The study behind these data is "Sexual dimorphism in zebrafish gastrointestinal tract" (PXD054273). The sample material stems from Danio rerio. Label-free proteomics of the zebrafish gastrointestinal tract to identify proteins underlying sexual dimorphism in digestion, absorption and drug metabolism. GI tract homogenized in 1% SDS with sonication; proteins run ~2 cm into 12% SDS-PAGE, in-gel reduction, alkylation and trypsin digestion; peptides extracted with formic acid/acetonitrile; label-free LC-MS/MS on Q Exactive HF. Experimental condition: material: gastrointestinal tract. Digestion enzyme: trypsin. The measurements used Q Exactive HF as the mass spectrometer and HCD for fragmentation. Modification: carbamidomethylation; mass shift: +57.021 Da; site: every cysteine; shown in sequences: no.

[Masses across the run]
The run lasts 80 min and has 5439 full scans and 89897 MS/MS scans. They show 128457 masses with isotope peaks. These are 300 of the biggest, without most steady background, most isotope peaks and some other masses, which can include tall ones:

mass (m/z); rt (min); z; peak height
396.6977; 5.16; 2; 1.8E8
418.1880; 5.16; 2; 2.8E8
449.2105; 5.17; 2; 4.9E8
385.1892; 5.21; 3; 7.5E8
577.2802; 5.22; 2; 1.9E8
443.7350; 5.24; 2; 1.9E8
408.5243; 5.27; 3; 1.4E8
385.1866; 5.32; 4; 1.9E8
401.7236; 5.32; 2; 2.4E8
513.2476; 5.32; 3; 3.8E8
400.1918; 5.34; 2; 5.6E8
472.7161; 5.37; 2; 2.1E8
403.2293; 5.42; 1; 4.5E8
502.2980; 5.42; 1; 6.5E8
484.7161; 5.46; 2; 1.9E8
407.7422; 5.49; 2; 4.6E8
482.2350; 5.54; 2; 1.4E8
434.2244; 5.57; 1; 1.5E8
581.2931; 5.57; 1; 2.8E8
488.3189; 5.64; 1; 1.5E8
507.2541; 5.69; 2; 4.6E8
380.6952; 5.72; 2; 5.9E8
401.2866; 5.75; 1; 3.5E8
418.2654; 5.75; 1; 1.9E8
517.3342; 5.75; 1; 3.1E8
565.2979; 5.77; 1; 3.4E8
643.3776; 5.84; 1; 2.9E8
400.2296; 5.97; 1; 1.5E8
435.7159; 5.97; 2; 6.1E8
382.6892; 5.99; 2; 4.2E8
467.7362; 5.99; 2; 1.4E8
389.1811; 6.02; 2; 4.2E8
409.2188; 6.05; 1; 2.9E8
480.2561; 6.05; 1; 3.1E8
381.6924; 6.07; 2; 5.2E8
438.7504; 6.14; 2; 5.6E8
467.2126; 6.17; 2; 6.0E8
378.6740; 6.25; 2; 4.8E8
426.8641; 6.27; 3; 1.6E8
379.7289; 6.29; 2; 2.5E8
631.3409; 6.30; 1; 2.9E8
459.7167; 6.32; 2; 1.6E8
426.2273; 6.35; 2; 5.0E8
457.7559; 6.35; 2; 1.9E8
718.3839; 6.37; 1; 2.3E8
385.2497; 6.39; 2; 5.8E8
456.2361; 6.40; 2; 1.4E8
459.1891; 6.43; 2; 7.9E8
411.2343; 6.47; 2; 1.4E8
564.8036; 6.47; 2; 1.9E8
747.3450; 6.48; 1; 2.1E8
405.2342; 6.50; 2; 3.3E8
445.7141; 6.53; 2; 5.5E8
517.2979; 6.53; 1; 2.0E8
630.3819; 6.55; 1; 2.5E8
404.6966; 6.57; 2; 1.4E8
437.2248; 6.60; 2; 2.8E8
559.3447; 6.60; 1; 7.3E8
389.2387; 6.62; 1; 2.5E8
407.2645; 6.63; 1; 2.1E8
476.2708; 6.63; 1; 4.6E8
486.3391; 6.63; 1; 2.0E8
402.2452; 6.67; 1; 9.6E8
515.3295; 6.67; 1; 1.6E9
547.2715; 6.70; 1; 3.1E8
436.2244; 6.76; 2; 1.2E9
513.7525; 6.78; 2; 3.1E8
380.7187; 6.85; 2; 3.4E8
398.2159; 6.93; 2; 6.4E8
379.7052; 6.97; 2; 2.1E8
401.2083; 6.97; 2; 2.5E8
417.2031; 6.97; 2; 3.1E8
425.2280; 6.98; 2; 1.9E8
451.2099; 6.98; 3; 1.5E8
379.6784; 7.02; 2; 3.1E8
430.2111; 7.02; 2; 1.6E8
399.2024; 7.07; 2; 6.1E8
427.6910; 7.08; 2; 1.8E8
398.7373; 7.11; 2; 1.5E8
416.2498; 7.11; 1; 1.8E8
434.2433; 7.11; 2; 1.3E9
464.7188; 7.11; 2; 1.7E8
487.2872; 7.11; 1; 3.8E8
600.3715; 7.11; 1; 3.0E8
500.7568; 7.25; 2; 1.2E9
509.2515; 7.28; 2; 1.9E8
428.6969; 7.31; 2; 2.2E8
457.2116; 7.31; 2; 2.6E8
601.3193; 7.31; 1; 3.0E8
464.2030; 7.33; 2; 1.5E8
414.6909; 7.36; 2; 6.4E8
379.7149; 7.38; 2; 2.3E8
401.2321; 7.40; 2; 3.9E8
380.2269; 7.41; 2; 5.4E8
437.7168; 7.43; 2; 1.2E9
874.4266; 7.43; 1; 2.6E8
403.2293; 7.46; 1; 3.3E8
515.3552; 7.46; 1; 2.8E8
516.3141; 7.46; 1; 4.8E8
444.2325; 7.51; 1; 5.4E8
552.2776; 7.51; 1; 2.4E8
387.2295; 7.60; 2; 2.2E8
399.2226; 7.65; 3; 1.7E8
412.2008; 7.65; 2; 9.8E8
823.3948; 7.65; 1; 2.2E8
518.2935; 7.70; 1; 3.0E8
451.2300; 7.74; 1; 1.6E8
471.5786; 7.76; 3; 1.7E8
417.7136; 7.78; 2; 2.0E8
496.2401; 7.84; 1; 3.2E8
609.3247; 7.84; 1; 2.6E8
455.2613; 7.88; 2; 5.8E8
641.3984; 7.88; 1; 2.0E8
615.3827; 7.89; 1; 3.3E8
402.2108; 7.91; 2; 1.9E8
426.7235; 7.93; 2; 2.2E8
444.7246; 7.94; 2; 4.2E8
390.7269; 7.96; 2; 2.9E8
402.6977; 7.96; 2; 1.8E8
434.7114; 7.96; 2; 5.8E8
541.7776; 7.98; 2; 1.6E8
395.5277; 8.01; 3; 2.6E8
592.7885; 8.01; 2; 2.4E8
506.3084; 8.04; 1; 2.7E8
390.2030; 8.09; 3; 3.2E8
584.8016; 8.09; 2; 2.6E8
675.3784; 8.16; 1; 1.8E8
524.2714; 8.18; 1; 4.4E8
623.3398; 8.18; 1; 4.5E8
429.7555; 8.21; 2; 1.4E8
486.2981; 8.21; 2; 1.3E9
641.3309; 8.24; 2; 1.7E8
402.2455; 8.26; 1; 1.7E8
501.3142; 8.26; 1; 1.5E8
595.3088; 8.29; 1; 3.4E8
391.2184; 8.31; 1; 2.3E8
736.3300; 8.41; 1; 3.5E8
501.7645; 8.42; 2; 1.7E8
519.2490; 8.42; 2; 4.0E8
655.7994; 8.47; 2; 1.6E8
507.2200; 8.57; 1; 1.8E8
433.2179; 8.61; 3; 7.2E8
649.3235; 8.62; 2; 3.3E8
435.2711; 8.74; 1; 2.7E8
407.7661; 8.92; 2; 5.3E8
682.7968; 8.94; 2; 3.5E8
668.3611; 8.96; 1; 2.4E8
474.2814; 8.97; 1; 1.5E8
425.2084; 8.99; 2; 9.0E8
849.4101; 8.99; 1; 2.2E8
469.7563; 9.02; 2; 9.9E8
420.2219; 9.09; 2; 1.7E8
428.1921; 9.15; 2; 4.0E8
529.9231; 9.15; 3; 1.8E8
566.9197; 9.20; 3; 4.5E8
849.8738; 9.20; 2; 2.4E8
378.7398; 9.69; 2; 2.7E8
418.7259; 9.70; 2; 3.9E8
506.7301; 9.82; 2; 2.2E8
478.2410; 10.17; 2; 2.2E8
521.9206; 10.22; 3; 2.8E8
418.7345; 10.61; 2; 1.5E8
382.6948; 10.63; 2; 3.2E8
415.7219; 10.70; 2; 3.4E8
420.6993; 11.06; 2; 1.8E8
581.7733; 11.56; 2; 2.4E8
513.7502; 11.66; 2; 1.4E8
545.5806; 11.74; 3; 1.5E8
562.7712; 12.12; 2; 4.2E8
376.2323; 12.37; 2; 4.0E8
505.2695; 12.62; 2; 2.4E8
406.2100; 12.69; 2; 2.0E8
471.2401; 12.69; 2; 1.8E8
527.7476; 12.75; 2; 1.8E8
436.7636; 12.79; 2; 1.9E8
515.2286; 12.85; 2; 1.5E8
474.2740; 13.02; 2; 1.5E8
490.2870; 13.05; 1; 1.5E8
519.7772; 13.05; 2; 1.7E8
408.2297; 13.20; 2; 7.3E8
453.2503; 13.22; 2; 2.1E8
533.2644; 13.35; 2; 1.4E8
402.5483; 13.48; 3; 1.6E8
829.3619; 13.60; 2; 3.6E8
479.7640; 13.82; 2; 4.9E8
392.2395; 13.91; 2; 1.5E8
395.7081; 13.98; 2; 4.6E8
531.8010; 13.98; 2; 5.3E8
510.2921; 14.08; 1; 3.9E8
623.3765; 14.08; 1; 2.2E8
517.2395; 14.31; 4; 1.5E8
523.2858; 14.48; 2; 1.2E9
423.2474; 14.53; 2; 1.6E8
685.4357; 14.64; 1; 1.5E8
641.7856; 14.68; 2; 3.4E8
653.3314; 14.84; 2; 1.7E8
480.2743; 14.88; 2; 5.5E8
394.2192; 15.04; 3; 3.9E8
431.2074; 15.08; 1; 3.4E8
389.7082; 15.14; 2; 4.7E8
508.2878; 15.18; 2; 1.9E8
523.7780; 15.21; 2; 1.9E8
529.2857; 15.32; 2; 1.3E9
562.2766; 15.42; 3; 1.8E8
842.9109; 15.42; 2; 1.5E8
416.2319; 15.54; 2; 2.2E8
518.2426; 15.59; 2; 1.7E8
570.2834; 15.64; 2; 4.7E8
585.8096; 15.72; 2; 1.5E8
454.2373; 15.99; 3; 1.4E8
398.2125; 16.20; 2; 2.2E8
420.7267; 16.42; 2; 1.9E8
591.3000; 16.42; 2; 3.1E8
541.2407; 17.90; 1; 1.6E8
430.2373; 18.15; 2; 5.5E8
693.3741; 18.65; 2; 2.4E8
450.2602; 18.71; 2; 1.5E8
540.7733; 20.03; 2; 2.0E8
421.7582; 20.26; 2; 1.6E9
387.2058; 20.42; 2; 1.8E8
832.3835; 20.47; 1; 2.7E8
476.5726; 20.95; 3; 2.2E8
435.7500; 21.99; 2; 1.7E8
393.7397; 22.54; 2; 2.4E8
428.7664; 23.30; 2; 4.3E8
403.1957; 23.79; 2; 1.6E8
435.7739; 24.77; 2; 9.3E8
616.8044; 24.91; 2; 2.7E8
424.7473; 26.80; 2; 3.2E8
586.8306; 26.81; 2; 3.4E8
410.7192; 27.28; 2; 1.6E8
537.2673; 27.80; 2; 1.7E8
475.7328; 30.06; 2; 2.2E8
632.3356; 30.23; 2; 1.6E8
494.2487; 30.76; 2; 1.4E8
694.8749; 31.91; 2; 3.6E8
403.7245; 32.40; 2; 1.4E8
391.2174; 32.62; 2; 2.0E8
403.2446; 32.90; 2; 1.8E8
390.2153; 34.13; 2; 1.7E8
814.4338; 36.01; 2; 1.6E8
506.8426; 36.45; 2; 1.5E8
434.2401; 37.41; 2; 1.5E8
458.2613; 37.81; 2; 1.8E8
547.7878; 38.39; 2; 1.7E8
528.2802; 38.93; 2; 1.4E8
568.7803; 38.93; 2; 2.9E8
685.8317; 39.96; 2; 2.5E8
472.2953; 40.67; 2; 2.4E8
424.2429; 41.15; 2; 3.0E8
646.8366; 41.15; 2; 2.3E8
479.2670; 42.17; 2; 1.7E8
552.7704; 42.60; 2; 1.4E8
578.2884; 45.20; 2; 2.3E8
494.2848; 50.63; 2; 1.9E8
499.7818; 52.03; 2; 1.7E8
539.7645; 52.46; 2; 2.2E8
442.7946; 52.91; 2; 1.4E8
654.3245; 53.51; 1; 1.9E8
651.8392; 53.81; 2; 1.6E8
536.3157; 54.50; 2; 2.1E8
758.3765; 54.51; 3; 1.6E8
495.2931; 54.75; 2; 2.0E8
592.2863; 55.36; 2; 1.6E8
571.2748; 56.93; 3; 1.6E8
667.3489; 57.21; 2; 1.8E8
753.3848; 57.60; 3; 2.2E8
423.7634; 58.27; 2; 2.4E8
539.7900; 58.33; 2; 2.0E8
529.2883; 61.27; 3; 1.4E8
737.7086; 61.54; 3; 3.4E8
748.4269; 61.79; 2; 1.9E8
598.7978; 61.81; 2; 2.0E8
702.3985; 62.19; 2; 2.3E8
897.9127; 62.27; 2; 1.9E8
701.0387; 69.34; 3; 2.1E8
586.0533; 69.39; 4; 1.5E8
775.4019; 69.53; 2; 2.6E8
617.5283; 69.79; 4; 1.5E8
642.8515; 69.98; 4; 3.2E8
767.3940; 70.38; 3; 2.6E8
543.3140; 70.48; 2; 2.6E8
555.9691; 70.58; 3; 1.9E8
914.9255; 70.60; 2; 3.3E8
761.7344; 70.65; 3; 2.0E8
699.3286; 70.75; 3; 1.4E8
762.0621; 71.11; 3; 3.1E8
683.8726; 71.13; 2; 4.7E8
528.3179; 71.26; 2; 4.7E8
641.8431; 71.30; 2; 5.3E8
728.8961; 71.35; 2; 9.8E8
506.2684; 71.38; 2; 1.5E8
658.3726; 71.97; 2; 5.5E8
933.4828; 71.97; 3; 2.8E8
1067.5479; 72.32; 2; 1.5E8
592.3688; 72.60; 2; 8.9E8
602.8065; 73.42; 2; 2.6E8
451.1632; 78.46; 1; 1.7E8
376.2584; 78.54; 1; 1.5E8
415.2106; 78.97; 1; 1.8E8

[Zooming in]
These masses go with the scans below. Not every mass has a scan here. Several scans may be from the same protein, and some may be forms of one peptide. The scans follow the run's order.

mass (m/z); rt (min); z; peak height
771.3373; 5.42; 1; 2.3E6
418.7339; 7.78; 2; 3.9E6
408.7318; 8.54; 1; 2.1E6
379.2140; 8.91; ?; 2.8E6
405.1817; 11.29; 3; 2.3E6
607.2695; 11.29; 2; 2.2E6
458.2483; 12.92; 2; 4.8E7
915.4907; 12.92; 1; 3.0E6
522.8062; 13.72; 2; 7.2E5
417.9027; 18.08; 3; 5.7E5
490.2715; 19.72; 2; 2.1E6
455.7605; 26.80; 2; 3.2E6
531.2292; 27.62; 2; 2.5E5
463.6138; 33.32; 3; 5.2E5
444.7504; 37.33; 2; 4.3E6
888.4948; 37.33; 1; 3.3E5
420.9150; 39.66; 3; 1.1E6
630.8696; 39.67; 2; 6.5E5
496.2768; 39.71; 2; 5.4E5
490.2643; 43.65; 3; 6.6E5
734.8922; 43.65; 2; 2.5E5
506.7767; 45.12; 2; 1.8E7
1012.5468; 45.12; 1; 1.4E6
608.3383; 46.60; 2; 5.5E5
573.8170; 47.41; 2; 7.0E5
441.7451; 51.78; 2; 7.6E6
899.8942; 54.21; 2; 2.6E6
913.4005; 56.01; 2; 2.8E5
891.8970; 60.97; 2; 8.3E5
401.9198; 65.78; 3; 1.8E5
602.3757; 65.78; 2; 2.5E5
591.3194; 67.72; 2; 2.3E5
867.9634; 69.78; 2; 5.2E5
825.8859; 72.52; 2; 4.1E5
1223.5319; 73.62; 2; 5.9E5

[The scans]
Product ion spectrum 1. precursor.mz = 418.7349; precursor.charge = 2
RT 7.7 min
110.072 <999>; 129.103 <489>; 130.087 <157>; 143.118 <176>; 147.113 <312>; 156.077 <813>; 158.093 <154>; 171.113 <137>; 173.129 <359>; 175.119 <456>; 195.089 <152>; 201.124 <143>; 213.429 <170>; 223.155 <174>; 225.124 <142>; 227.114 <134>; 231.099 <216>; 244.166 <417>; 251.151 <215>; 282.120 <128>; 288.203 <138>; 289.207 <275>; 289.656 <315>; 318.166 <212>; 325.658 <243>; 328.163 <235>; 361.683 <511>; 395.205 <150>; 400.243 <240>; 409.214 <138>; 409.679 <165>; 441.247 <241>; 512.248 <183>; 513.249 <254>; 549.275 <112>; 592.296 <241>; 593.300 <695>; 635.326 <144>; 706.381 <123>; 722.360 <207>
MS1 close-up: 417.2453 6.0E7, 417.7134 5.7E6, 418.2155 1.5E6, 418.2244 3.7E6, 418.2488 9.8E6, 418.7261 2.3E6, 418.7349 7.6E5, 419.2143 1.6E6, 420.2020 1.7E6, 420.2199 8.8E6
Fragment matches: -
Candidate sequences: none found

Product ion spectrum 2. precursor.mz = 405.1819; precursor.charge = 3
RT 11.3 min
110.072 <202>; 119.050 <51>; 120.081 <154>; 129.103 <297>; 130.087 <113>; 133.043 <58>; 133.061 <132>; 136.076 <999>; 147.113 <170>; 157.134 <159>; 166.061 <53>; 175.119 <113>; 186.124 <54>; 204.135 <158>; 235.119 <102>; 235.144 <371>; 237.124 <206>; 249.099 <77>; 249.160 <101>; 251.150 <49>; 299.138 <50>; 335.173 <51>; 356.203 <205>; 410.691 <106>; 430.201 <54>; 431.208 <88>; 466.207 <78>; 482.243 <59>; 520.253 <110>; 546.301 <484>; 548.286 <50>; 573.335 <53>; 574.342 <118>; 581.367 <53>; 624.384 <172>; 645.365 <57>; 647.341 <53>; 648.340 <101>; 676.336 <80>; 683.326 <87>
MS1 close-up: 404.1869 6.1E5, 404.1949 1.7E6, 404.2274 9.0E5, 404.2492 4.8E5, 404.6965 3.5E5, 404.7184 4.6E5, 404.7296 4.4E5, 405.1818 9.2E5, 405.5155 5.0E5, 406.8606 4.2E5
Fragment matches:
- y1 +K, 147.11
- y2 +G, 204.14
- y3 +M, 335.17
- y5 +NA, 520.25
- y6 +Y, 683.33
- y7++ +H, 410.69
- y1-H2O, 129.10
- y1-NH3, 130.09
- y2-H2O, 186.12
- y8-H2O++, 466.21
- a2, 237.12
- immonium H, 110.07
- immonium Y, 136.08
Candidate sequences:
1) TYEHYNAMGK	confident
Source protein: P450 (Cytochrome) oxidoreductase b isoform X1 (porb, A0AC58HA80)

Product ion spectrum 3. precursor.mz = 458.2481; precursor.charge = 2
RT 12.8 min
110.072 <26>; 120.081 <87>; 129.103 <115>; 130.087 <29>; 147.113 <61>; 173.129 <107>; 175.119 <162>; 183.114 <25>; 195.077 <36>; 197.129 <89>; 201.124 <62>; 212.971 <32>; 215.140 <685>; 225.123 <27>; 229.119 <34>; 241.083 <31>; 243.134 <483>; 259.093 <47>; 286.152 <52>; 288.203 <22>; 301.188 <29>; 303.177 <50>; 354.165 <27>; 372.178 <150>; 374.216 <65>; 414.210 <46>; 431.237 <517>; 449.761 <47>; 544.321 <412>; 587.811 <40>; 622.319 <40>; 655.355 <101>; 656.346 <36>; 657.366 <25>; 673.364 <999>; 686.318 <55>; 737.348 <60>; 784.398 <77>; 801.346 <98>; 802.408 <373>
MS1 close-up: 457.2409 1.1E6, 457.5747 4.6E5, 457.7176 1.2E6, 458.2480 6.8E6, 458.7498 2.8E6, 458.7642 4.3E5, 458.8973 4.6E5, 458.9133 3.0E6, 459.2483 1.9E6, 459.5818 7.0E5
Fragment matches:
- y1 +R, 175.12
- y2 +Q, 303.18
- y3 +A, 374.22
- y4 +G, 431.24
- y5 +L, 544.32
- y6 +E, 673.36
- y7 +E, 802.41
- b2 +LE, 243.13
- b3 +E, 372.18
- y2-NH3, 286.15
- y4-NH3, 414.21
- y6-H2O, 655.36
- y7-H2O, 784.40
- b2-H2O, 225.12
- b3-H2O, 354.17
- a2, 215.14
- int(EE-H2O), 241.08
- int(EE), 259.09
Candidate sequences:
1) LEELGAQR	confident
Source protein: P450 (Cytochrome) oxidoreductase b isoform X1 (porb, A0AC58HA80)

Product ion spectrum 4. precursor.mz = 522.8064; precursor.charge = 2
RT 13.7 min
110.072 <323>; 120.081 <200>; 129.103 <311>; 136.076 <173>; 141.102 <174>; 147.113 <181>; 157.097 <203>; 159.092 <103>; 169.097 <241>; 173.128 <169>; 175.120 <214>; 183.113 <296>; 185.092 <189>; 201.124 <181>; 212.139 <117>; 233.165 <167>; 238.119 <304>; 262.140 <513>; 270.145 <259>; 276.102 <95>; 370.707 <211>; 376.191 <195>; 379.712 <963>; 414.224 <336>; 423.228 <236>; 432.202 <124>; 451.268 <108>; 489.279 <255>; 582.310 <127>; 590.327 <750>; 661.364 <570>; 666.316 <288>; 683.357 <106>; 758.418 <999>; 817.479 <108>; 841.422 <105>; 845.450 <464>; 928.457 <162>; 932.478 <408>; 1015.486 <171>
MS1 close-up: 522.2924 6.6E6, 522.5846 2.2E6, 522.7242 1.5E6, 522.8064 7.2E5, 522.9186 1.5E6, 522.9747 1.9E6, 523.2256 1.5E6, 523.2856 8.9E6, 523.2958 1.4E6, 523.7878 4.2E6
Fragment matches:
- y1 +R, 175.12
- y7, 817.48
- y3-NH3, 432.20
- immonium H, 110.07
Candidate sequences:
1) NLALLAHHR	possible
Source protein: Prenylcysteine oxidase 1 isoform X1 (pcyox1, A0AC58GK31), if the peptide is right
Likely also present: LSSPATLNSR/2 at m/z 523.29, with b2 201.12, y3 376.19, y4 489.28, y5 590.33, y6 661.36, y7 758.42, y8 845.45, y9 932.48

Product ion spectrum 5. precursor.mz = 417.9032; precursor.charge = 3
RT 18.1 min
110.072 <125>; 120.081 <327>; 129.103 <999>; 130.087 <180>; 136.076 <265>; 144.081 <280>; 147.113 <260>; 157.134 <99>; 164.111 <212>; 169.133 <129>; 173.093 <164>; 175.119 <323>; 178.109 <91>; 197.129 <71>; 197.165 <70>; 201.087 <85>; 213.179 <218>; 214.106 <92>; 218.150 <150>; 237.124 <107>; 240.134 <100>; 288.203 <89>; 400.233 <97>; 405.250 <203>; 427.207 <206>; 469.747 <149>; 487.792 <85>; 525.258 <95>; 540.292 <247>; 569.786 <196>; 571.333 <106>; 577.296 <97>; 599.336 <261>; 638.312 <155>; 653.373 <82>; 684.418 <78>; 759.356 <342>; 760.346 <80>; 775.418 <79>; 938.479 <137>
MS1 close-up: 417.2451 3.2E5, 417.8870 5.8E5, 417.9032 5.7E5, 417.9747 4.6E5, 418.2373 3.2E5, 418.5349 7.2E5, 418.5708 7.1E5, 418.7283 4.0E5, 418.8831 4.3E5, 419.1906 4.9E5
Fragment matches:
- y1 +R, 175.12
- y3 +HD, 427.21
- y3++, 214.11
- y4 +L, 540.29
- y5 +I, 653.37
- b3++ +RTP, 178.11
- b5 +PF, 599.34
- a5, 571.33
- immonium H, 110.07
- immonium F, 120.08
Candidate sequences:
1) RTPPFILHDR	confident
Source protein: Prenylcysteine oxidase 1 isoform X1 (pcyox1, A0AC58GK31)

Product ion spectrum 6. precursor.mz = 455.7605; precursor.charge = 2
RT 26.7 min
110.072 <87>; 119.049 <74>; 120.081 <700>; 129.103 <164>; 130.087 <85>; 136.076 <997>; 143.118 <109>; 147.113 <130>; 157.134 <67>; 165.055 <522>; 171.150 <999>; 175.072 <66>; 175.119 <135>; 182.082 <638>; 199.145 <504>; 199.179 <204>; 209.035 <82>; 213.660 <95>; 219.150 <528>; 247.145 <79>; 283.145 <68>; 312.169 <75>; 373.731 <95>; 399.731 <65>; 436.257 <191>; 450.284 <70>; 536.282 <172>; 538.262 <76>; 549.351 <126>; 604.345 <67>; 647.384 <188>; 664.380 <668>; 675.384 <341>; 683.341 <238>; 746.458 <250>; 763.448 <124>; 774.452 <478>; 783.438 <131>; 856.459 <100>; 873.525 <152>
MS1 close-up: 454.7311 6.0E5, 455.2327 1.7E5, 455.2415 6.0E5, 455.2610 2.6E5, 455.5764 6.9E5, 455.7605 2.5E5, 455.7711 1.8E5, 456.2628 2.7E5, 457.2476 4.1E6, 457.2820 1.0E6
Fragment matches:
- y1 +K, 147.11
- y3 +FR, 450.28
- y4 +V, 549.35
- y5 +D, 664.38
- y6 +V, 763.45
- b2 +FV, 247.15
- y1-H2O, 129.10
- y1-NH3, 130.09
- a2, 219.15
- immonium F, 120.08
Candidate sequences:
1) FVDVFRK	confident
Source protein: Cytochrome b-c1 complex subunit 7 (uqcrb, Q4VBV1)

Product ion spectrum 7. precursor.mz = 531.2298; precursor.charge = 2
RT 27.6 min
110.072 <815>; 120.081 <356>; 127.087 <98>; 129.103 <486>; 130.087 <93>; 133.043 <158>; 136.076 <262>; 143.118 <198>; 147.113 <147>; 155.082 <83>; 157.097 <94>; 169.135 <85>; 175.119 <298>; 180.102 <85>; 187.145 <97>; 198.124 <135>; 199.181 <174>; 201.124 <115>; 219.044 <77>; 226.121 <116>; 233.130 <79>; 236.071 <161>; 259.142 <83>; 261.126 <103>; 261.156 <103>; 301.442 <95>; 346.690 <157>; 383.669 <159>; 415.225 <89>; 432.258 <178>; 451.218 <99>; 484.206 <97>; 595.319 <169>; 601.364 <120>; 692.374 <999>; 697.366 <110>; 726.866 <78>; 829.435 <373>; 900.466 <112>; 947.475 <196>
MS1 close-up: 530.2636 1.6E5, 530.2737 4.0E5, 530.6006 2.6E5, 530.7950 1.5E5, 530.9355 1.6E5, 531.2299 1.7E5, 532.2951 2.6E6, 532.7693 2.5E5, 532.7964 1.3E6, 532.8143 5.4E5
Fragment matches:
- y2 +CG, 236.07
- immonium C(cam), 133.04
- immonium Y, 136.08
Candidate sequences:
1) KWYYNACG	possible
Source protein: Cytochrome b-c1 complex subunit 7 (uqcrb, Q4VBV1), if the peptide is right

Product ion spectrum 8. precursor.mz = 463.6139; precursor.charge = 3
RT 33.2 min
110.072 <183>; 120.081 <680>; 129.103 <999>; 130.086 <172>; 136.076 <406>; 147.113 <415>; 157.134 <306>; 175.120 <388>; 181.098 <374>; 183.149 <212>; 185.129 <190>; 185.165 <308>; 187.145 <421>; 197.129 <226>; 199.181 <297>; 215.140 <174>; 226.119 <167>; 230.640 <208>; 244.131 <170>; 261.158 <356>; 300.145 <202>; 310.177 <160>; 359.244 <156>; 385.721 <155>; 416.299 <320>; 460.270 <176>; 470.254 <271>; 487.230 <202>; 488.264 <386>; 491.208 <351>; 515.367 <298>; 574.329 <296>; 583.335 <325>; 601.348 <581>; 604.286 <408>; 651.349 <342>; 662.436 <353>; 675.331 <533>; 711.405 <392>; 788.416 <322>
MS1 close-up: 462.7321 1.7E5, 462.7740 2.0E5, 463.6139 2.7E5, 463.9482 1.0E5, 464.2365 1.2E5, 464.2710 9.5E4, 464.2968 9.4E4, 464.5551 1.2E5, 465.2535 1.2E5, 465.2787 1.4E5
Fragment matches:
- y1 +R, 175.12
- y3 +LK, 416.30
- y4 +V, 515.37
- y5 +F, 662.44
- y7++ +EQ, 460.27
- y9++ +ID, 574.33
- immonium F, 120.08
Candidate sequences:
1) KIIDEQFVLKR	confident
Source protein: Very long-chain specific acyl-CoA dehydrogenase, mitochondrial (acadvl, A0AB32TU96)

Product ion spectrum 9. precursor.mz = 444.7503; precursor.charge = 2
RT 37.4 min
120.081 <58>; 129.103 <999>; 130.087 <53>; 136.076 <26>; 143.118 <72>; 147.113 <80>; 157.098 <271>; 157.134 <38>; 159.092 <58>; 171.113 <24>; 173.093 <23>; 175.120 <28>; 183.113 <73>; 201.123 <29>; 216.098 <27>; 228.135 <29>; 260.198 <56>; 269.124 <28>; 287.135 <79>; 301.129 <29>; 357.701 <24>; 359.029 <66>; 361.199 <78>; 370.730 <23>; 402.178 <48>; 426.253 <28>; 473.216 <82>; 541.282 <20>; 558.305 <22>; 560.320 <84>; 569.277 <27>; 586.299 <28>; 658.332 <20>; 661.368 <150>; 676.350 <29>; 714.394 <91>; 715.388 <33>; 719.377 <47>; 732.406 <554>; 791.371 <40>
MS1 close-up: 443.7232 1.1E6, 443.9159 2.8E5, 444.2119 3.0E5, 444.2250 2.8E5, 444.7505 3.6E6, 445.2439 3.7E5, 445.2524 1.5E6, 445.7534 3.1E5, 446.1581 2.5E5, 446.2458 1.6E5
Fragment matches:
- y1 +K, 147.11
- y2 +L, 260.20
- y4 +NW, 560.32
- y5 +T, 661.37
- y6 +A, 732.41
- b2 +GV, 157.10
- b3 +A, 228.14
- y1-NH3, 130.09
- y6-H2O, 714.39
- y6-H2O++, 357.70
- a2, 129.10
- int(VA-CO), 143.12
- int(VA), 171.11
- int(AT), 173.09
- int(TN), 216.10
- int(ATN-H2O), 269.12
- int(ATN), 287.14
- int(NW), 301.13
- int(TNW), 402.18
- int(ATNW), 473.22
- immonium W, 159.09
Candidate sequences:
1) GVATNWLK	confident
Source protein: P450 (Cytochrome) oxidoreductase b isoform X1 (porb, A0AC58HA80)

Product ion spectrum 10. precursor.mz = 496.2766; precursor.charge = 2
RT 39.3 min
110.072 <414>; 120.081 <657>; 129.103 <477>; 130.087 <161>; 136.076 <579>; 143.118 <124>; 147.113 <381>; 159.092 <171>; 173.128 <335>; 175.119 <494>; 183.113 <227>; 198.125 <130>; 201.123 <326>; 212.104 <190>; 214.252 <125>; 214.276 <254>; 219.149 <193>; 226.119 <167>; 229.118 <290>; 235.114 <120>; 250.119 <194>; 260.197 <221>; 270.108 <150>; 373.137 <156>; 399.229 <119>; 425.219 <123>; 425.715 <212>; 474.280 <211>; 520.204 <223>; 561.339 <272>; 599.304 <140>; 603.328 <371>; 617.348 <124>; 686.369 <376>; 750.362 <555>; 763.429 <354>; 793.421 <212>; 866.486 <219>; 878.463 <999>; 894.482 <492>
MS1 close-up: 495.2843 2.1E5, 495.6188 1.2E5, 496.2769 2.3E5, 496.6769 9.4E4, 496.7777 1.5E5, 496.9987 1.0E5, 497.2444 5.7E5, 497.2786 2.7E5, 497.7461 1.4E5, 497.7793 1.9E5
Fragment matches:
- y1 +K, 147.11
- y2 +L, 260.20
- y6, 763.43
- y7 +D, 878.46
- b2 +ID, 229.12
- y1-H2O, 129.10
- y1-NH3, 130.09
- a2, 201.12
- int(DEQ), 373.14
- int(DEQF), 520.20
- immonium F, 120.08
Candidate sequences:
1) IDEQFVLK	probable
Source protein: Very long-chain specific acyl-CoA dehydrogenase, mitochondrial (acadvl, A0AB32TU96)

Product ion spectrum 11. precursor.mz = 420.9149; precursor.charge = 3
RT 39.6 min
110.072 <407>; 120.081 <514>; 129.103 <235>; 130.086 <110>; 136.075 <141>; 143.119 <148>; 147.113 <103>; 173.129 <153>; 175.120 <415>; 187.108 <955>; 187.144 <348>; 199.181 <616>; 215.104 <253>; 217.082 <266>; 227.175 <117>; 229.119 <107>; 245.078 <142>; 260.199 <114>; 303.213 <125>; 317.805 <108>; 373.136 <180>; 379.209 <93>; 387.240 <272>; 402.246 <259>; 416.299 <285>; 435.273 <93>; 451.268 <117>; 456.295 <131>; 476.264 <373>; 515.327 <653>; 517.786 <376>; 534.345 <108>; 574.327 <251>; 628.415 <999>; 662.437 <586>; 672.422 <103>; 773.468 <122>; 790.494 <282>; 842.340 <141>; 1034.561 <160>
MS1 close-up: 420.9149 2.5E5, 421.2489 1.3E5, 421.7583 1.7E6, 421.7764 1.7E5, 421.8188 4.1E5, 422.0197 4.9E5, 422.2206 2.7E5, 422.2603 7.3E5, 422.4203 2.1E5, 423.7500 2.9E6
Relative to scan 8, the neutral mass is about 128.10 Da lighter. Recurring here: scan 8's y1, y3, y5 and y9++.
Fragment matches:
- y1 +R, 175.12
- y2 +K, 303.21
- y3 +L, 416.30
- y5 +FV, 662.44
- y6 +Q, 790.49
- y8 +DE, 1034.56
- y8++, 517.79
- y9++ +I, 574.33
- b2 +II, 227.18
- y6-NH3, 773.47
- y6-NH3++, 387.24
- y7-H2O++, 451.27
- a2, 199.18
- int(DEQ), 373.14
- immonium F, 120.08
Candidate sequences:
1) IIDEQFVLKR	confident
Source protein: Very long-chain specific acyl-CoA dehydrogenase, mitochondrial (acadvl, A0AB32TU96)

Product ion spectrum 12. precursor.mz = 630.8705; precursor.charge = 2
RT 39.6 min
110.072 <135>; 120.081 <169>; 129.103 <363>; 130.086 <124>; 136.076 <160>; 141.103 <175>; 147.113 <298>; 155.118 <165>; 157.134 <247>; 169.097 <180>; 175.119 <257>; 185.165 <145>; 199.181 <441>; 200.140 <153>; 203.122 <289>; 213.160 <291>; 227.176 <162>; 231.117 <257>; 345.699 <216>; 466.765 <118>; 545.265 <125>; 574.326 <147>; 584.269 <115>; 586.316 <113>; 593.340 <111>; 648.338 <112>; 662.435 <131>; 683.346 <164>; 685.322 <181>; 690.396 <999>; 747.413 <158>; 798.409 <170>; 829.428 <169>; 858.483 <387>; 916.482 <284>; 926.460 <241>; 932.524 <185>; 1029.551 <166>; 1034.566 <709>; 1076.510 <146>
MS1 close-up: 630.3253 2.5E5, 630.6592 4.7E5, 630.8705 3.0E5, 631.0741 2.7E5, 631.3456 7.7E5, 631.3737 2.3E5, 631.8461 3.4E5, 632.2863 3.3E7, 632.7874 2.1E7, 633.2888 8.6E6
The same neutral mass as scan 11, in a different charge state and at about the same time. Recurring here: scan 11's b2, y1, y5, y8 and y9++.
Fragment matches:
- y1 +R, 175.12
- y5, 662.44
- y8 +DEQ, 1034.57
- y9++ +I, 574.33
- b2 +II, 227.18
- a2, 199.18
- immonium F, 120.08
Candidate sequences:
1) IIDEQFVLKR	probable
Source protein: Very long-chain specific acyl-CoA dehydrogenase, mitochondrial (acadvl, A0AB32TU96)

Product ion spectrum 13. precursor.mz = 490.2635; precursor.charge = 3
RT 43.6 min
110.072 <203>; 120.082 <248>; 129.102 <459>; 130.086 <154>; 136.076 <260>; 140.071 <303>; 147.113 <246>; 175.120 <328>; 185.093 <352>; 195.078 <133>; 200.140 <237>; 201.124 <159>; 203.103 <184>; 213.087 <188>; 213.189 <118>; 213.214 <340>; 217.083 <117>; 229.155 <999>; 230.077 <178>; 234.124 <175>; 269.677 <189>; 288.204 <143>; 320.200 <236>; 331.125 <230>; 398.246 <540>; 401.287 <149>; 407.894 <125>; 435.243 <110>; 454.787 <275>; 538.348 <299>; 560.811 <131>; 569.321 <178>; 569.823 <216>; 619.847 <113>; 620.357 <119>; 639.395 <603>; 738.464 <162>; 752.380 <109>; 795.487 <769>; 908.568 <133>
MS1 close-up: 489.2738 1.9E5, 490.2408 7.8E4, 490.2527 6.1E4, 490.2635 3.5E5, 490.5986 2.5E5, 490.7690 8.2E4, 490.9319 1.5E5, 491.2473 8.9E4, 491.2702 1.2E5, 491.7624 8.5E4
Fragment matches:
- y1 +R, 175.12
- y2 +L, 288.20
- y3 +L, 401.29
- y4 +H, 538.35
- y4++, 269.68
- y5 +T, 639.40
- y5++, 320.20
- y6 +V, 738.46
- y7 +G, 795.49
- y7++, 398.25
- y8 +L, 908.57
- y8++, 454.79
- y10++ +DN, 569.32
- y11++ +T, 619.85
- y10-NH3++, 560.81
- b2-H2O, 213.09
- a2, 203.10
- int(VT), 201.12
- int(TD), 217.08
- int(DN), 230.08
- int(TDN), 331.13
- immonium H, 110.07
- y10++ iso1, 569.82
Candidate sequences:
1) ETTDNLGVTHLLR	confident
Source protein: Cytochrome b-c1 complex subunit 2, mitochondrial (uqcrc2b, Q6IQ59)

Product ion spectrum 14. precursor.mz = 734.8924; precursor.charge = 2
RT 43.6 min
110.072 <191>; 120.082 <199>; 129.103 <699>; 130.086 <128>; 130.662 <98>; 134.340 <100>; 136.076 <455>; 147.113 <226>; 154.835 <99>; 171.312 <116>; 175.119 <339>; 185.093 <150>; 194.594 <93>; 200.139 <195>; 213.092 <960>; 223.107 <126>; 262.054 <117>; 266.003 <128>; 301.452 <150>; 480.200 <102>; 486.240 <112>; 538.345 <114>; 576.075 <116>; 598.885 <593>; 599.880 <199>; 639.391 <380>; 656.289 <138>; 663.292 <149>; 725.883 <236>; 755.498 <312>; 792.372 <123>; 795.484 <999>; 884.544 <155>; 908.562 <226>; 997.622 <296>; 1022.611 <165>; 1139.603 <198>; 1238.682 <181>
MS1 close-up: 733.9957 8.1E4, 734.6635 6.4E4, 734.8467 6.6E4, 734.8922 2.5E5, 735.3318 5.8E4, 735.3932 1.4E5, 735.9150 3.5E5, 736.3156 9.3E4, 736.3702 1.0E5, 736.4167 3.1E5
Same neutral mass as scan 13, at another charge and at about the same time. The peaks in common include scan 13's y1, y4, y5, y7 and y8.
Fragment matches:
- y1 +R, 175.12
- y4 +HLL, 538.35
- y5 +T, 639.39
- y7 +GV, 795.48
- y8 +L, 908.56
- y9 +N, 1022.61
- y11 +TD, 1238.68
- b6-H2O, 656.29
- prec-H2O++, 725.88
- immonium H, 110.07
Candidate sequences:
1) ETTDNLGVTHLLR	confident
Source protein: Cytochrome b-c1 complex subunit 2, mitochondrial (uqcrc2b, Q6IQ59)

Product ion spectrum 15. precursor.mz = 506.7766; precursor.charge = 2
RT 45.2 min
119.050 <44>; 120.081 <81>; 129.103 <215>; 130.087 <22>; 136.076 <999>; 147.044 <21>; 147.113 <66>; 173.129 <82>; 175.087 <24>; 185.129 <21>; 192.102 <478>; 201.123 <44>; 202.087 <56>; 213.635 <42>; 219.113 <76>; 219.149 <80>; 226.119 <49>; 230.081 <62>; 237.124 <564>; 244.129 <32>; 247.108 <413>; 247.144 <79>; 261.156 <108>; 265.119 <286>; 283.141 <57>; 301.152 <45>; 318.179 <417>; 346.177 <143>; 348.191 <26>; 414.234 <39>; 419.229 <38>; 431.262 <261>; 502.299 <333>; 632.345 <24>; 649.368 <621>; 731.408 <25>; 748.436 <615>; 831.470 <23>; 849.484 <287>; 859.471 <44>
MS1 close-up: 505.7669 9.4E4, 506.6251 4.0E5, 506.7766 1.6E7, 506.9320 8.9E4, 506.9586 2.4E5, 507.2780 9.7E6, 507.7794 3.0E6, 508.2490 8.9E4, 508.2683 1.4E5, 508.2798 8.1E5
Fragment matches:
- y1 +K, 147.11
- y2 +N, 261.16
- y3 +G, 318.18
- y4 +L, 431.26
- y5 +A, 502.30
- y6 +F, 649.37
- y7 +V, 748.44
- y8 +T, 849.48
- b2 +YT, 265.12
- y1-H2O, 129.10
- y1-NH3, 130.09
- y2-NH3, 244.13
- y3-NH3, 301.15
- y4-NH3, 414.23
- y6-NH3, 632.35
- y7-NH3, 731.41
- y8-H2O, 831.47
- b2-H2O, 247.11
- b3-H2O, 346.18
- a2, 237.12
- int(TV-CO), 173.13
- int(AL), 185.13
- int(TV), 201.12
- int(FA), 219.11
- int(VF-CO), 219.15
- int(VF), 247.14
- int(TVF), 348.19
- int(TVFA), 419.23
- immonium F, 120.08
- immonium Y, 136.08
Candidate sequences:
1) YTVFALGNK	confident
Source protein: P450 (Cytochrome) oxidoreductase b isoform X1 (porb, A0AC58HA80)

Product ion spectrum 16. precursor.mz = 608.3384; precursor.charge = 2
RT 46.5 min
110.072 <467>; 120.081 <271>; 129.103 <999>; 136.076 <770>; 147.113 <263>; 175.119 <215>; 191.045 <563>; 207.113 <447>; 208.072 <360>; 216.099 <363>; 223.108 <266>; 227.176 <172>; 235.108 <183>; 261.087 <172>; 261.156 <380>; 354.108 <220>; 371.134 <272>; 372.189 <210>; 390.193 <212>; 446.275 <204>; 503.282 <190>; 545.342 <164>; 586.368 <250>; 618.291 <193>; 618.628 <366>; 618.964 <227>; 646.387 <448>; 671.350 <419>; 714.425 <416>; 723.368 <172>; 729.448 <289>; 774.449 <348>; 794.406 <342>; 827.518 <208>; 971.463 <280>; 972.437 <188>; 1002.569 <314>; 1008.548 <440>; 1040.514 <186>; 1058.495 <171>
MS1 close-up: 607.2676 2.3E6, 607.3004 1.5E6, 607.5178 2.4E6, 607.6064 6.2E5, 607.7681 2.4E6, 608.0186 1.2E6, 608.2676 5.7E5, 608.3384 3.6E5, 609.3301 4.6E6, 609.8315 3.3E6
Fragment matches:
- y1 +R, 175.12
- y5, 586.37
- y6 +Q, 714.43
- y7 +L, 827.52
Candidate sequences:
1) ASETLQAIINR	possible
2) SAIINDVIENK	unlikely
The evidence is split between these peptides.
Source protein: 5'-AMP-activated protein kinase subunit gamma-1 (prkag1, Q6PCS7), if the peptide is right

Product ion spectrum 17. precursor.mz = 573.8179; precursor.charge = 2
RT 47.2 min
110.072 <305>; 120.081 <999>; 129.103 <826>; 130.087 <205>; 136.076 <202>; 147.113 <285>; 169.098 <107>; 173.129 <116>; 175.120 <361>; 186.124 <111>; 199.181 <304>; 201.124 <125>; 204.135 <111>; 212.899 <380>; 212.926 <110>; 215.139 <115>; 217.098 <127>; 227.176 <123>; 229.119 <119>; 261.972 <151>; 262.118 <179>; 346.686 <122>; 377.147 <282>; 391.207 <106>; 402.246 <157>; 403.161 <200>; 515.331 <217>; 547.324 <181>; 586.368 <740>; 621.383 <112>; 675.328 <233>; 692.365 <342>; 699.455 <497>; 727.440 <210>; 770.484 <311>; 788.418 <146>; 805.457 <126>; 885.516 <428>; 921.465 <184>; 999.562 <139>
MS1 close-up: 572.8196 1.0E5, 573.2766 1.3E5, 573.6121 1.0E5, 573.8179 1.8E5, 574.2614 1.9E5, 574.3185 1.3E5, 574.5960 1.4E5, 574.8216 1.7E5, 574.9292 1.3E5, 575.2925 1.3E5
Fragment matches:
- y1 +R, 175.12
- y3 +VQ, 402.25
- y4 +I, 515.33
- y5 +A, 586.37
- y6 +L, 699.46
- y7 +A, 770.48
- y8 +D, 885.52
- y9 +N, 999.56
- b2 +FN, 262.12
- b3 +D, 377.15
- immonium F, 120.08
Candidate sequences:
1) FNDALAIVQR	confident
Source protein: Exportin-6 (xpo6, Q8QHJ8)

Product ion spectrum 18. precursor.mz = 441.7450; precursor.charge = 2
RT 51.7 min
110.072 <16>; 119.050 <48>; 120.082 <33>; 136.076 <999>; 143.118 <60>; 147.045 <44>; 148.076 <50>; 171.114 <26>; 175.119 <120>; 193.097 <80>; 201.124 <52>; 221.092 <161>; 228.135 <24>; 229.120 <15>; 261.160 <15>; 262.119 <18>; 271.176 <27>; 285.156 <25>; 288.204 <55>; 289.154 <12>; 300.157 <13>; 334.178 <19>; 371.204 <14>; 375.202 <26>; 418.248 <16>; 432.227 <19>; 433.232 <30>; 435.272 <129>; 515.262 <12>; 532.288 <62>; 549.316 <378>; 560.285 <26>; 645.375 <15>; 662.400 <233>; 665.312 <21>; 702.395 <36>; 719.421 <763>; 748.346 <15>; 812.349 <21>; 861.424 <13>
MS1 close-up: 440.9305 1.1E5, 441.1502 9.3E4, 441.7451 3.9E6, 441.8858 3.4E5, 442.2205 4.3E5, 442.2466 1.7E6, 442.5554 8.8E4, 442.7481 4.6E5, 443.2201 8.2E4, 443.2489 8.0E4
Fragment matches:
- y1 +R, 175.12
- y2 +I, 288.20
- y3 +F, 435.27
- y4 +N, 549.32
- y5 +L, 662.40
- y6 +G, 719.42
- b2 +YG, 221.09
- b3 +L, 334.18
- y2-NH3, 271.18
- y3-NH3, 418.25
- y4-NH3, 532.29
- y5-NH3, 645.38
- y6-NH3, 702.40
- a2, 193.10
- prec-NH3++, 433.23
- int(GL-CO), 143.12
- int(GL), 171.11
- int(LN), 228.14
- int(FI), 261.16
- int(NF), 262.12
- int(GLN), 285.16
- int(LNF), 375.20
- int(GLNF), 432.23
- immonium F, 120.08
- immonium Y, 136.08
Candidate sequences:
1) YGLNFIR	confident
Source protein: Prenylcysteine oxidase 1 isoform X1 (pcyox1, A0AC58GK31)

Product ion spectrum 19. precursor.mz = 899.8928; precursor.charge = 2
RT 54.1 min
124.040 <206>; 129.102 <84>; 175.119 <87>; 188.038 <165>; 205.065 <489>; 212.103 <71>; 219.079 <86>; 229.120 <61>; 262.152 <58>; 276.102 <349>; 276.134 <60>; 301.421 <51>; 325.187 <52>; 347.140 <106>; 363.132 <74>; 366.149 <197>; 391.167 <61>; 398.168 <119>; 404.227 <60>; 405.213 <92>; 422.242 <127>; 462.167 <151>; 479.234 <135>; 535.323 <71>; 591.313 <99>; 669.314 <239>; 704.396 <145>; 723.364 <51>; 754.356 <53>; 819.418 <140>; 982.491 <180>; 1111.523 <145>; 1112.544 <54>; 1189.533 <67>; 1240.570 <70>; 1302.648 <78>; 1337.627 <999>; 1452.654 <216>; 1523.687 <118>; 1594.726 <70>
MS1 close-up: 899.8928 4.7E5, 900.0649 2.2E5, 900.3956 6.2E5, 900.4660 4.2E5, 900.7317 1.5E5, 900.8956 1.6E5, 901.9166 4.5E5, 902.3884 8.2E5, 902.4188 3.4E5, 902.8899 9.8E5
Fragment matches:
- y1 +R, 175.12
- y2 +S, 262.15
- y5 +SEL, 591.31
- y6 +L, 704.40
- y7 +D, 819.42
- y8 +Y, 982.49
- y9 +E, 1111.52
- y10 +E, 1240.57
- y11 +P, 1337.63
- y11++, 669.31
- y12 +D, 1452.65
- y13 +A, 1523.69
- y14 +A, 1594.73
- b2 +GM(+15.99), 205.07
- b3 +A, 276.10
- b4 +A, 347.14
- b5 +D, 462.17
- b3-CH4SO, 212.10
- b5-CH4SO, 398.17
- int(M(+15.99)A), 219.08
- int(DL), 229.12
Candidate sequences:
1) GM(+15.99)AADPEEYDLSELSR	confident
Source protein: P450 (Cytochrome) oxidoreductase b isoform X1 (porb, A0AC58HA80)

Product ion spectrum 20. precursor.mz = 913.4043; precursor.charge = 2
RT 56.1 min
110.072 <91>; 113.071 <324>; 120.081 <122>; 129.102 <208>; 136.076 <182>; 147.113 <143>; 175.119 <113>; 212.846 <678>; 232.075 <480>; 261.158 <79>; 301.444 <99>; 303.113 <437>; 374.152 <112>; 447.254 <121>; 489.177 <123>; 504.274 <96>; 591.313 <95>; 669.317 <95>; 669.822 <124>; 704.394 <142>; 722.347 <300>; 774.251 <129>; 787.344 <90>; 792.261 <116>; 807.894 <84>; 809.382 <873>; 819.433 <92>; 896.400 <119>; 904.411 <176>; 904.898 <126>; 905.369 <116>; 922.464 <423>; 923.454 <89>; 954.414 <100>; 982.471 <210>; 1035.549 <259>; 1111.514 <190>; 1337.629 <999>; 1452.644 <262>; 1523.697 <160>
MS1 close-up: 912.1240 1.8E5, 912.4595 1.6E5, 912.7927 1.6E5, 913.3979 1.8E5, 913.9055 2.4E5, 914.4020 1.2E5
Compared with scan 19, the neutral mass is about 27.02 Da heavier. Shared peaks include that scan's y6, y7, y8, y9, y11, y11++, y12 and y13.
Fragment matches:
- y1 +R, 175.12
- y4 +ELS, 504.27
- y5 +S, 591.31
- y6 +L, 704.39
- y7 +D, 819.43
- y8 +Y, 982.47
- y9 +E, 1111.51
- y11 +PE, 1337.63
- y11++, 669.32
- y12 +D, 1452.64
- y13 +A, 1523.70
- b2 +(+43.01)-GM, 232.08
- b3 +A, 303.11
- b4 +A, 374.15
- b5 +D, 489.18
- prec-H2O++, 904.41
- prec-NH3++, 904.90
- immonium Y, 136.08
- y11++ iso1, 669.82
Candidate sequences:
1) (+43.01)-GMAADPEEYDLSELSR	probable
Source protein: P450 (Cytochrome) oxidoreductase b isoform X1 (porb, A0AC58HA80)

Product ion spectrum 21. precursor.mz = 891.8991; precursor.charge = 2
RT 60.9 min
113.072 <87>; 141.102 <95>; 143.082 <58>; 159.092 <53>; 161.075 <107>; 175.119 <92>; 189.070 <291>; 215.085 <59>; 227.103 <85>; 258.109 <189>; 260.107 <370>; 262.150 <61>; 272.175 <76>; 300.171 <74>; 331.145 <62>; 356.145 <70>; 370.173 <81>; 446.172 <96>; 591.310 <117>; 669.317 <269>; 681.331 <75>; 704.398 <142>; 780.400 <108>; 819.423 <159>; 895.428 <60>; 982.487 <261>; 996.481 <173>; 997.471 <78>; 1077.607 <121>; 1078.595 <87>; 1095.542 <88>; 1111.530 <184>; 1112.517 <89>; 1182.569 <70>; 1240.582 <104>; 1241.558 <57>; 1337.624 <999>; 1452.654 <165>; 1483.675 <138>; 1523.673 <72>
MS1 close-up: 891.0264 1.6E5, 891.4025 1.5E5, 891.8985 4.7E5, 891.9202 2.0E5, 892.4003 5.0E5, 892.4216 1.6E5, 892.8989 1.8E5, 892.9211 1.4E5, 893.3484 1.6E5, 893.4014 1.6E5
Against scan 19, this peptide measures about 15.99 Da lighter. Recurring here: scan 19's y6, y7, y8, y9, y10, y11, y11++ and y12. Moved by the same mass: that scan's b3 to 260.11, b4 to 331.15, b5 to 446.17.
Fragment matches:
- y1 +R, 175.12
- y2 +S, 262.15
- y5 +SEL, 591.31
- y6 +L, 704.40
- y7 +D, 819.42
- y8 +Y, 982.49
- y9 +E, 1111.53
- y10 +E, 1240.58
- y11 +P, 1337.62
- y11++, 669.32
- y12 +D, 1452.65
- b2 +GM, 189.07
- b3 +A, 260.11
- b4 +A, 331.15
- b5 +D, 446.17
- a2, 161.08
- int(AA), 143.08
- int(PE), 227.10
- int(AAD), 258.11
- int(PEE), 356.15
Candidate sequences:
1) GMAADPEEYDLSELSR	confident
Source protein: P450 (Cytochrome) oxidoreductase b isoform X1 (porb, A0AC58HA80)

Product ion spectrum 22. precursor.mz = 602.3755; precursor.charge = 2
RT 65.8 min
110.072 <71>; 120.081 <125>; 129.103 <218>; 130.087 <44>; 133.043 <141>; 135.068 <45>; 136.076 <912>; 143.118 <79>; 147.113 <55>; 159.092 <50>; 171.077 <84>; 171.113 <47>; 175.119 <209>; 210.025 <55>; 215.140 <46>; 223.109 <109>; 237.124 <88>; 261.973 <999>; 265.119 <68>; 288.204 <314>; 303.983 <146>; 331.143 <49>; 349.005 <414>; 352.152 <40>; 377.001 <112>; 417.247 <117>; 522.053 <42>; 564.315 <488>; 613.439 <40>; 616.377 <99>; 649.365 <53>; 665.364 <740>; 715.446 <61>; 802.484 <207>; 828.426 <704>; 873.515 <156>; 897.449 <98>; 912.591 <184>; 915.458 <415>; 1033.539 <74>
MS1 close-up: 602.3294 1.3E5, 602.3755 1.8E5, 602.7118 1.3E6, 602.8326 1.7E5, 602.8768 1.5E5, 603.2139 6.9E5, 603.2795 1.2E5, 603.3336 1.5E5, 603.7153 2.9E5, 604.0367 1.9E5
Fragment matches:
- y1 +R, 175.12
- y2 +L, 288.20
- y5 +VLL, 613.44
- y8 +DAL, 912.59
- immonium Y, 136.08
Candidate sequences:
1) YKDALVLLLR	probable
Source protein: Exportin-6 (xpo6, Q8QHJ8)

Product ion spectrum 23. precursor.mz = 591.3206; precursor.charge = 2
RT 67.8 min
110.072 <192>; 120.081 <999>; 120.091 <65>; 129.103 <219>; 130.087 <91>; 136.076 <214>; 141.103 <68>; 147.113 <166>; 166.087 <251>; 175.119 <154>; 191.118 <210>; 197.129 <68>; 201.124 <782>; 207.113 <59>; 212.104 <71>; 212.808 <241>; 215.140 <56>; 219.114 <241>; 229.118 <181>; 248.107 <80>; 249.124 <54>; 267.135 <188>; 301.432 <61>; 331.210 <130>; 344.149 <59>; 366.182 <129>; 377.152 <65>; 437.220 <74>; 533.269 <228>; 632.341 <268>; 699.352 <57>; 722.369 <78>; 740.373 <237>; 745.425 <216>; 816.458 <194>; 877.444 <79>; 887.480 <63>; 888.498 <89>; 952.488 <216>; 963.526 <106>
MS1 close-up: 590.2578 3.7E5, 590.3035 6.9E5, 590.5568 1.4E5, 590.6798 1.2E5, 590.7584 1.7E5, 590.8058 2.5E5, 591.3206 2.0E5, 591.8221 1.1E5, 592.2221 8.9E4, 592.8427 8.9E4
Fragment matches:
- y1 +R, 175.12
- y3 +GV, 331.21
- y5 +SN(+0.98), 533.27
- y5++, 267.14
- y6 +V, 632.34
- y7 +L, 745.43
- y8 +A, 816.46
- y9 +F, 963.53
- b2 +AF, 219.11
- b3 +F, 366.18
- b4 +A, 437.22
- a2, 191.12
- immonium F, 120.08
Candidate sequences:
1) AFFALVSN(+0.98)GVR	confident
Source protein: 5'-AMP-activated protein kinase subunit gamma-1 (prkag1, Q6PCS7)

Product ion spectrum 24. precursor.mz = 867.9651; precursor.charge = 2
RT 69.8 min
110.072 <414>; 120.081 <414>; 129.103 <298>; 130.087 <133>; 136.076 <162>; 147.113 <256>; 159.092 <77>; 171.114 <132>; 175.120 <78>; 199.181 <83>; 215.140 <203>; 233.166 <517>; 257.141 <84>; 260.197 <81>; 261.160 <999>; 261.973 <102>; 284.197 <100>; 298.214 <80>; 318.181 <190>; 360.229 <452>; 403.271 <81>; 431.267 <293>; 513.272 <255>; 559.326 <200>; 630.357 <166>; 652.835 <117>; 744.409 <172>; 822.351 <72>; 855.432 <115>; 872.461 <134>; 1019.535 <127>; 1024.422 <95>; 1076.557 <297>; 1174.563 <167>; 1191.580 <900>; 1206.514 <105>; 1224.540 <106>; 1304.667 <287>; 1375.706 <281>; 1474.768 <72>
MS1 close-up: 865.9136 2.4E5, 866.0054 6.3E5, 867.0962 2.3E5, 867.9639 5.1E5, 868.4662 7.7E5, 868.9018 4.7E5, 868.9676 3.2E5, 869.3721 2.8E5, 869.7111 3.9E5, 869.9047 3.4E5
Fragment matches:
- y1 +K, 147.11
- y2 +L, 260.20
- y5 +GNQ, 559.33
- y6 +A, 630.36
- y7 +N, 744.41
- y8 +Q, 872.46
- y9 +F, 1019.54
- y10 +G, 1076.56
- y11 +N(+0.98), 1191.58
- y12 +L, 1304.67
- y12++, 652.84
- y13 +A, 1375.71
- y14 +V, 1474.77
- b2 +LF, 261.16
- b3 +V, 360.23
- b4 +A, 431.27
- y1-H2O, 129.10
- y1-NH3, 130.09
- y8-NH3, 855.43
- y11-NH3, 1174.56
- a2, 233.17
- a4, 403.27
- int(VA), 171.11
- int(VAL), 284.20
- int(FVA), 318.18
- immonium F, 120.08
Candidate sequences:
1) LFVALN(+0.98)GFQNAGNQLK	confident
Source protein: Very long-chain specific acyl-CoA dehydrogenase, mitochondrial (acadvl, A0AB32TU96)

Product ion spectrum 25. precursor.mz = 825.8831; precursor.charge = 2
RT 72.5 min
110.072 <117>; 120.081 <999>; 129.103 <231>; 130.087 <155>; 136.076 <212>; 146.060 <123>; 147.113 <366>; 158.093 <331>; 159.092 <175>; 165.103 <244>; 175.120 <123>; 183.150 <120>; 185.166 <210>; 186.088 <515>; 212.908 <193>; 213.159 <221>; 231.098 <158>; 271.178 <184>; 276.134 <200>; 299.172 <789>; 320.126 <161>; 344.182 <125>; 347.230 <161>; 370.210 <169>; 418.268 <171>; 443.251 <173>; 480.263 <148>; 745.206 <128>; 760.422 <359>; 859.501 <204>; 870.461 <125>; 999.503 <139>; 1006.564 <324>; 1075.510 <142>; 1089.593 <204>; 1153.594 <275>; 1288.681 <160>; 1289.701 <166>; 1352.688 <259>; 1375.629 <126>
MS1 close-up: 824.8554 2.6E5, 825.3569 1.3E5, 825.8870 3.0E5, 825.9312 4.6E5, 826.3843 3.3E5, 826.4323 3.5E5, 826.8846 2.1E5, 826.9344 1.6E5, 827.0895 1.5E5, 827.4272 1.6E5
Fragment matches:
- y1 +K, 147.11
- y3 +WF, 480.26
- y6 +YVQ, 870.46
- y7 +E, 999.50
- y10 +DNF, 1375.63
- b2 +FQ, 276.13
- y1-H2O, 129.10
- y1-NH3, 130.09
- immonium F, 120.08
- immonium Y, 136.08
- immonium W, 159.09
Candidate sequences:
1) FQDNFEYVQWFK	probable
Source protein: Microtubule-associated protein RP/EB family member 1 (mapre1b, A0A8M2B926)
Likely also present: NALAQM(+15.99)FVNEVASIK/2 at m/z 825.93, with b2 186.09, b3 299.17, y3 347.23, b4 370.21, y4 418.27, y7 760.42, y9 1006.56, y10 1153.59, y12 1352.69

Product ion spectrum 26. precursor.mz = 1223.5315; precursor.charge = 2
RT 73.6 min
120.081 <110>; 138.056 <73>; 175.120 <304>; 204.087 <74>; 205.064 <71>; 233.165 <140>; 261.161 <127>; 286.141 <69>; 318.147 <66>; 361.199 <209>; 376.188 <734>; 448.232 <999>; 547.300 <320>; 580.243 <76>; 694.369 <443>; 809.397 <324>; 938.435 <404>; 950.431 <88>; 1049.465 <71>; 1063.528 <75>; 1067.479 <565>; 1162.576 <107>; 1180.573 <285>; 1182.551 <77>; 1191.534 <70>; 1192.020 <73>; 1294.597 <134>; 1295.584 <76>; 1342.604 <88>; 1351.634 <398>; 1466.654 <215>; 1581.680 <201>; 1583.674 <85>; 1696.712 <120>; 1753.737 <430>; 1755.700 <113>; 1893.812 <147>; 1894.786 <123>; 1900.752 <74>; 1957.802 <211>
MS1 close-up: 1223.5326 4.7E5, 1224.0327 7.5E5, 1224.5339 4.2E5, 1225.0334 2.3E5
Fragment matches:
- y1 +R, 175.12
- y2 +W, 361.20
- y3 +S, 448.23
- y4 +V, 547.30
- y5 +F, 694.37
- y6 +D, 809.40
- y7 +E, 938.44
- y8 +E, 1067.48
- y9 +L, 1180.57
- y10 +N, 1294.60
- y11 +G, 1351.63
- y12 +D, 1466.65
- y13 +D, 1581.68
- y14 +D, 1696.71
- y15 +G, 1753.74
- y16 +M(+15.99), 1900.75
- y17 +G, 1957.80
- b2 +IF, 261.16
- b3 +D, 376.19
- y8-H2O, 1049.47
- a2, 233.17
- prec-CH4SO++, 1191.53
- int(GM(+15.99)), 205.06
- int(DLG), 286.14
- int(LGM(+15.99)), 318.15
- immonium F, 120.08
Candidate sequences:
1) IFDLGM(+15.99)GDDDGNLEEDFVSWR	confident
Source protein: P450 (Cytochrome) oxidoreductase b isoform X1 (porb, A0AC58HA80)

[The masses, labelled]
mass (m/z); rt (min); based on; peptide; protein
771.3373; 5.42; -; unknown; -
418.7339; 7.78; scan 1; unknown; -
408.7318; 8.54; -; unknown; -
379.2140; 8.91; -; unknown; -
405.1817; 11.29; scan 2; TYEHYNAMGK; porb
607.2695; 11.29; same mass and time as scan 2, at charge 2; TYEHYNAMGK; porb
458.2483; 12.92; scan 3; LEELGAQR; porb
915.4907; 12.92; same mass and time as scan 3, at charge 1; LEELGAQR; porb
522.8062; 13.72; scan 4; NLALLAHHR (uncertain); pcyox1, if the peptide is right
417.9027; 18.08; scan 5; RTPPFILHDR; pcyox1
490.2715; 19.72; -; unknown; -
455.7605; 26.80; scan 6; FVDVFRK; uqcrb
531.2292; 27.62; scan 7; KWYYNACG (only a guess); uqcrb, if the peptide is right
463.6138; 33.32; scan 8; KIIDEQFVLKR; acadvl
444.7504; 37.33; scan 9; GVATNWLK; porb
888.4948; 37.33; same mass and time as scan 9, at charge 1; GVATNWLK; porb
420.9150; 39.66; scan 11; IIDEQFVLKR; acadvl
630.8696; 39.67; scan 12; IIDEQFVLKR; acadvl
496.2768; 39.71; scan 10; IDEQFVLK; acadvl
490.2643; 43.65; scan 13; ETTDNLGVTHLLR; uqcrc2b
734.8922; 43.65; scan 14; ETTDNLGVTHLLR; uqcrc2b
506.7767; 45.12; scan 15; YTVFALGNK; porb
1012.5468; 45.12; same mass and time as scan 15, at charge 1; YTVFALGNK; porb
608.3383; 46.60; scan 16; ASETLQAIINR (uncertain); prkag1, if the peptide is right
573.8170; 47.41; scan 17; FNDALAIVQR; xpo6
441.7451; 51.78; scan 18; YGLNFIR; pcyox1
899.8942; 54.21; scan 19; GM(+15.99)AADPEEYDLSELSR; porb
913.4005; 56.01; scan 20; (+43.01)-GMAADPEEYDLSELSR; porb
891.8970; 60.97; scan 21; GMAADPEEYDLSELSR; porb
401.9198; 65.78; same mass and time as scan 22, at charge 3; YKDALVLLLR; xpo6
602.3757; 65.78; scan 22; YKDALVLLLR; xpo6
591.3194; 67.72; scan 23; AFFALVSN(+0.98)GVR; prkag1
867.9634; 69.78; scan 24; LFVALN(+0.98)GFQNAGNQLK; acadvl
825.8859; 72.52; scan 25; FQDNFEYVQWFK; mapre1b
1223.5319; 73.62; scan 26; IFDLGM(+15.99)GDDDGNLEEDFVSWR; porb

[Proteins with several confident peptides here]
- Scans 2, 3, 9, 15, 19, 20, 21 and 26: 6 peptides of P450 (Cytochrome) oxidoreductase b isoform X1 (porb, A0AC58HA80). These scans cover residues 103-118, 162-180, 186-214 and 482-489 of its 671 residues.
- Scans 5 and 18: 2 peptides of Prenylcysteine oxidase 1 isoform X1 (pcyox1, A0AC58GK31). These scans cover residues 145-151 and 448-457 of its 509 residues. Scan 4 may belong here too.
- Scans 8, 10, 11, 12 and 24: 4 peptides of Very long-chain specific acyl-CoA dehydrogenase, mitochondrial (acadvl, A0AB32TU96). These scans cover residues 475-490 and 562-572 of its 659 residues.
- Scans 17 and 22: 2 peptides of Exportin-6 (xpo6, Q8QHJ8). These scans cover residues 454-463 and 588-597 of its 1128 residues.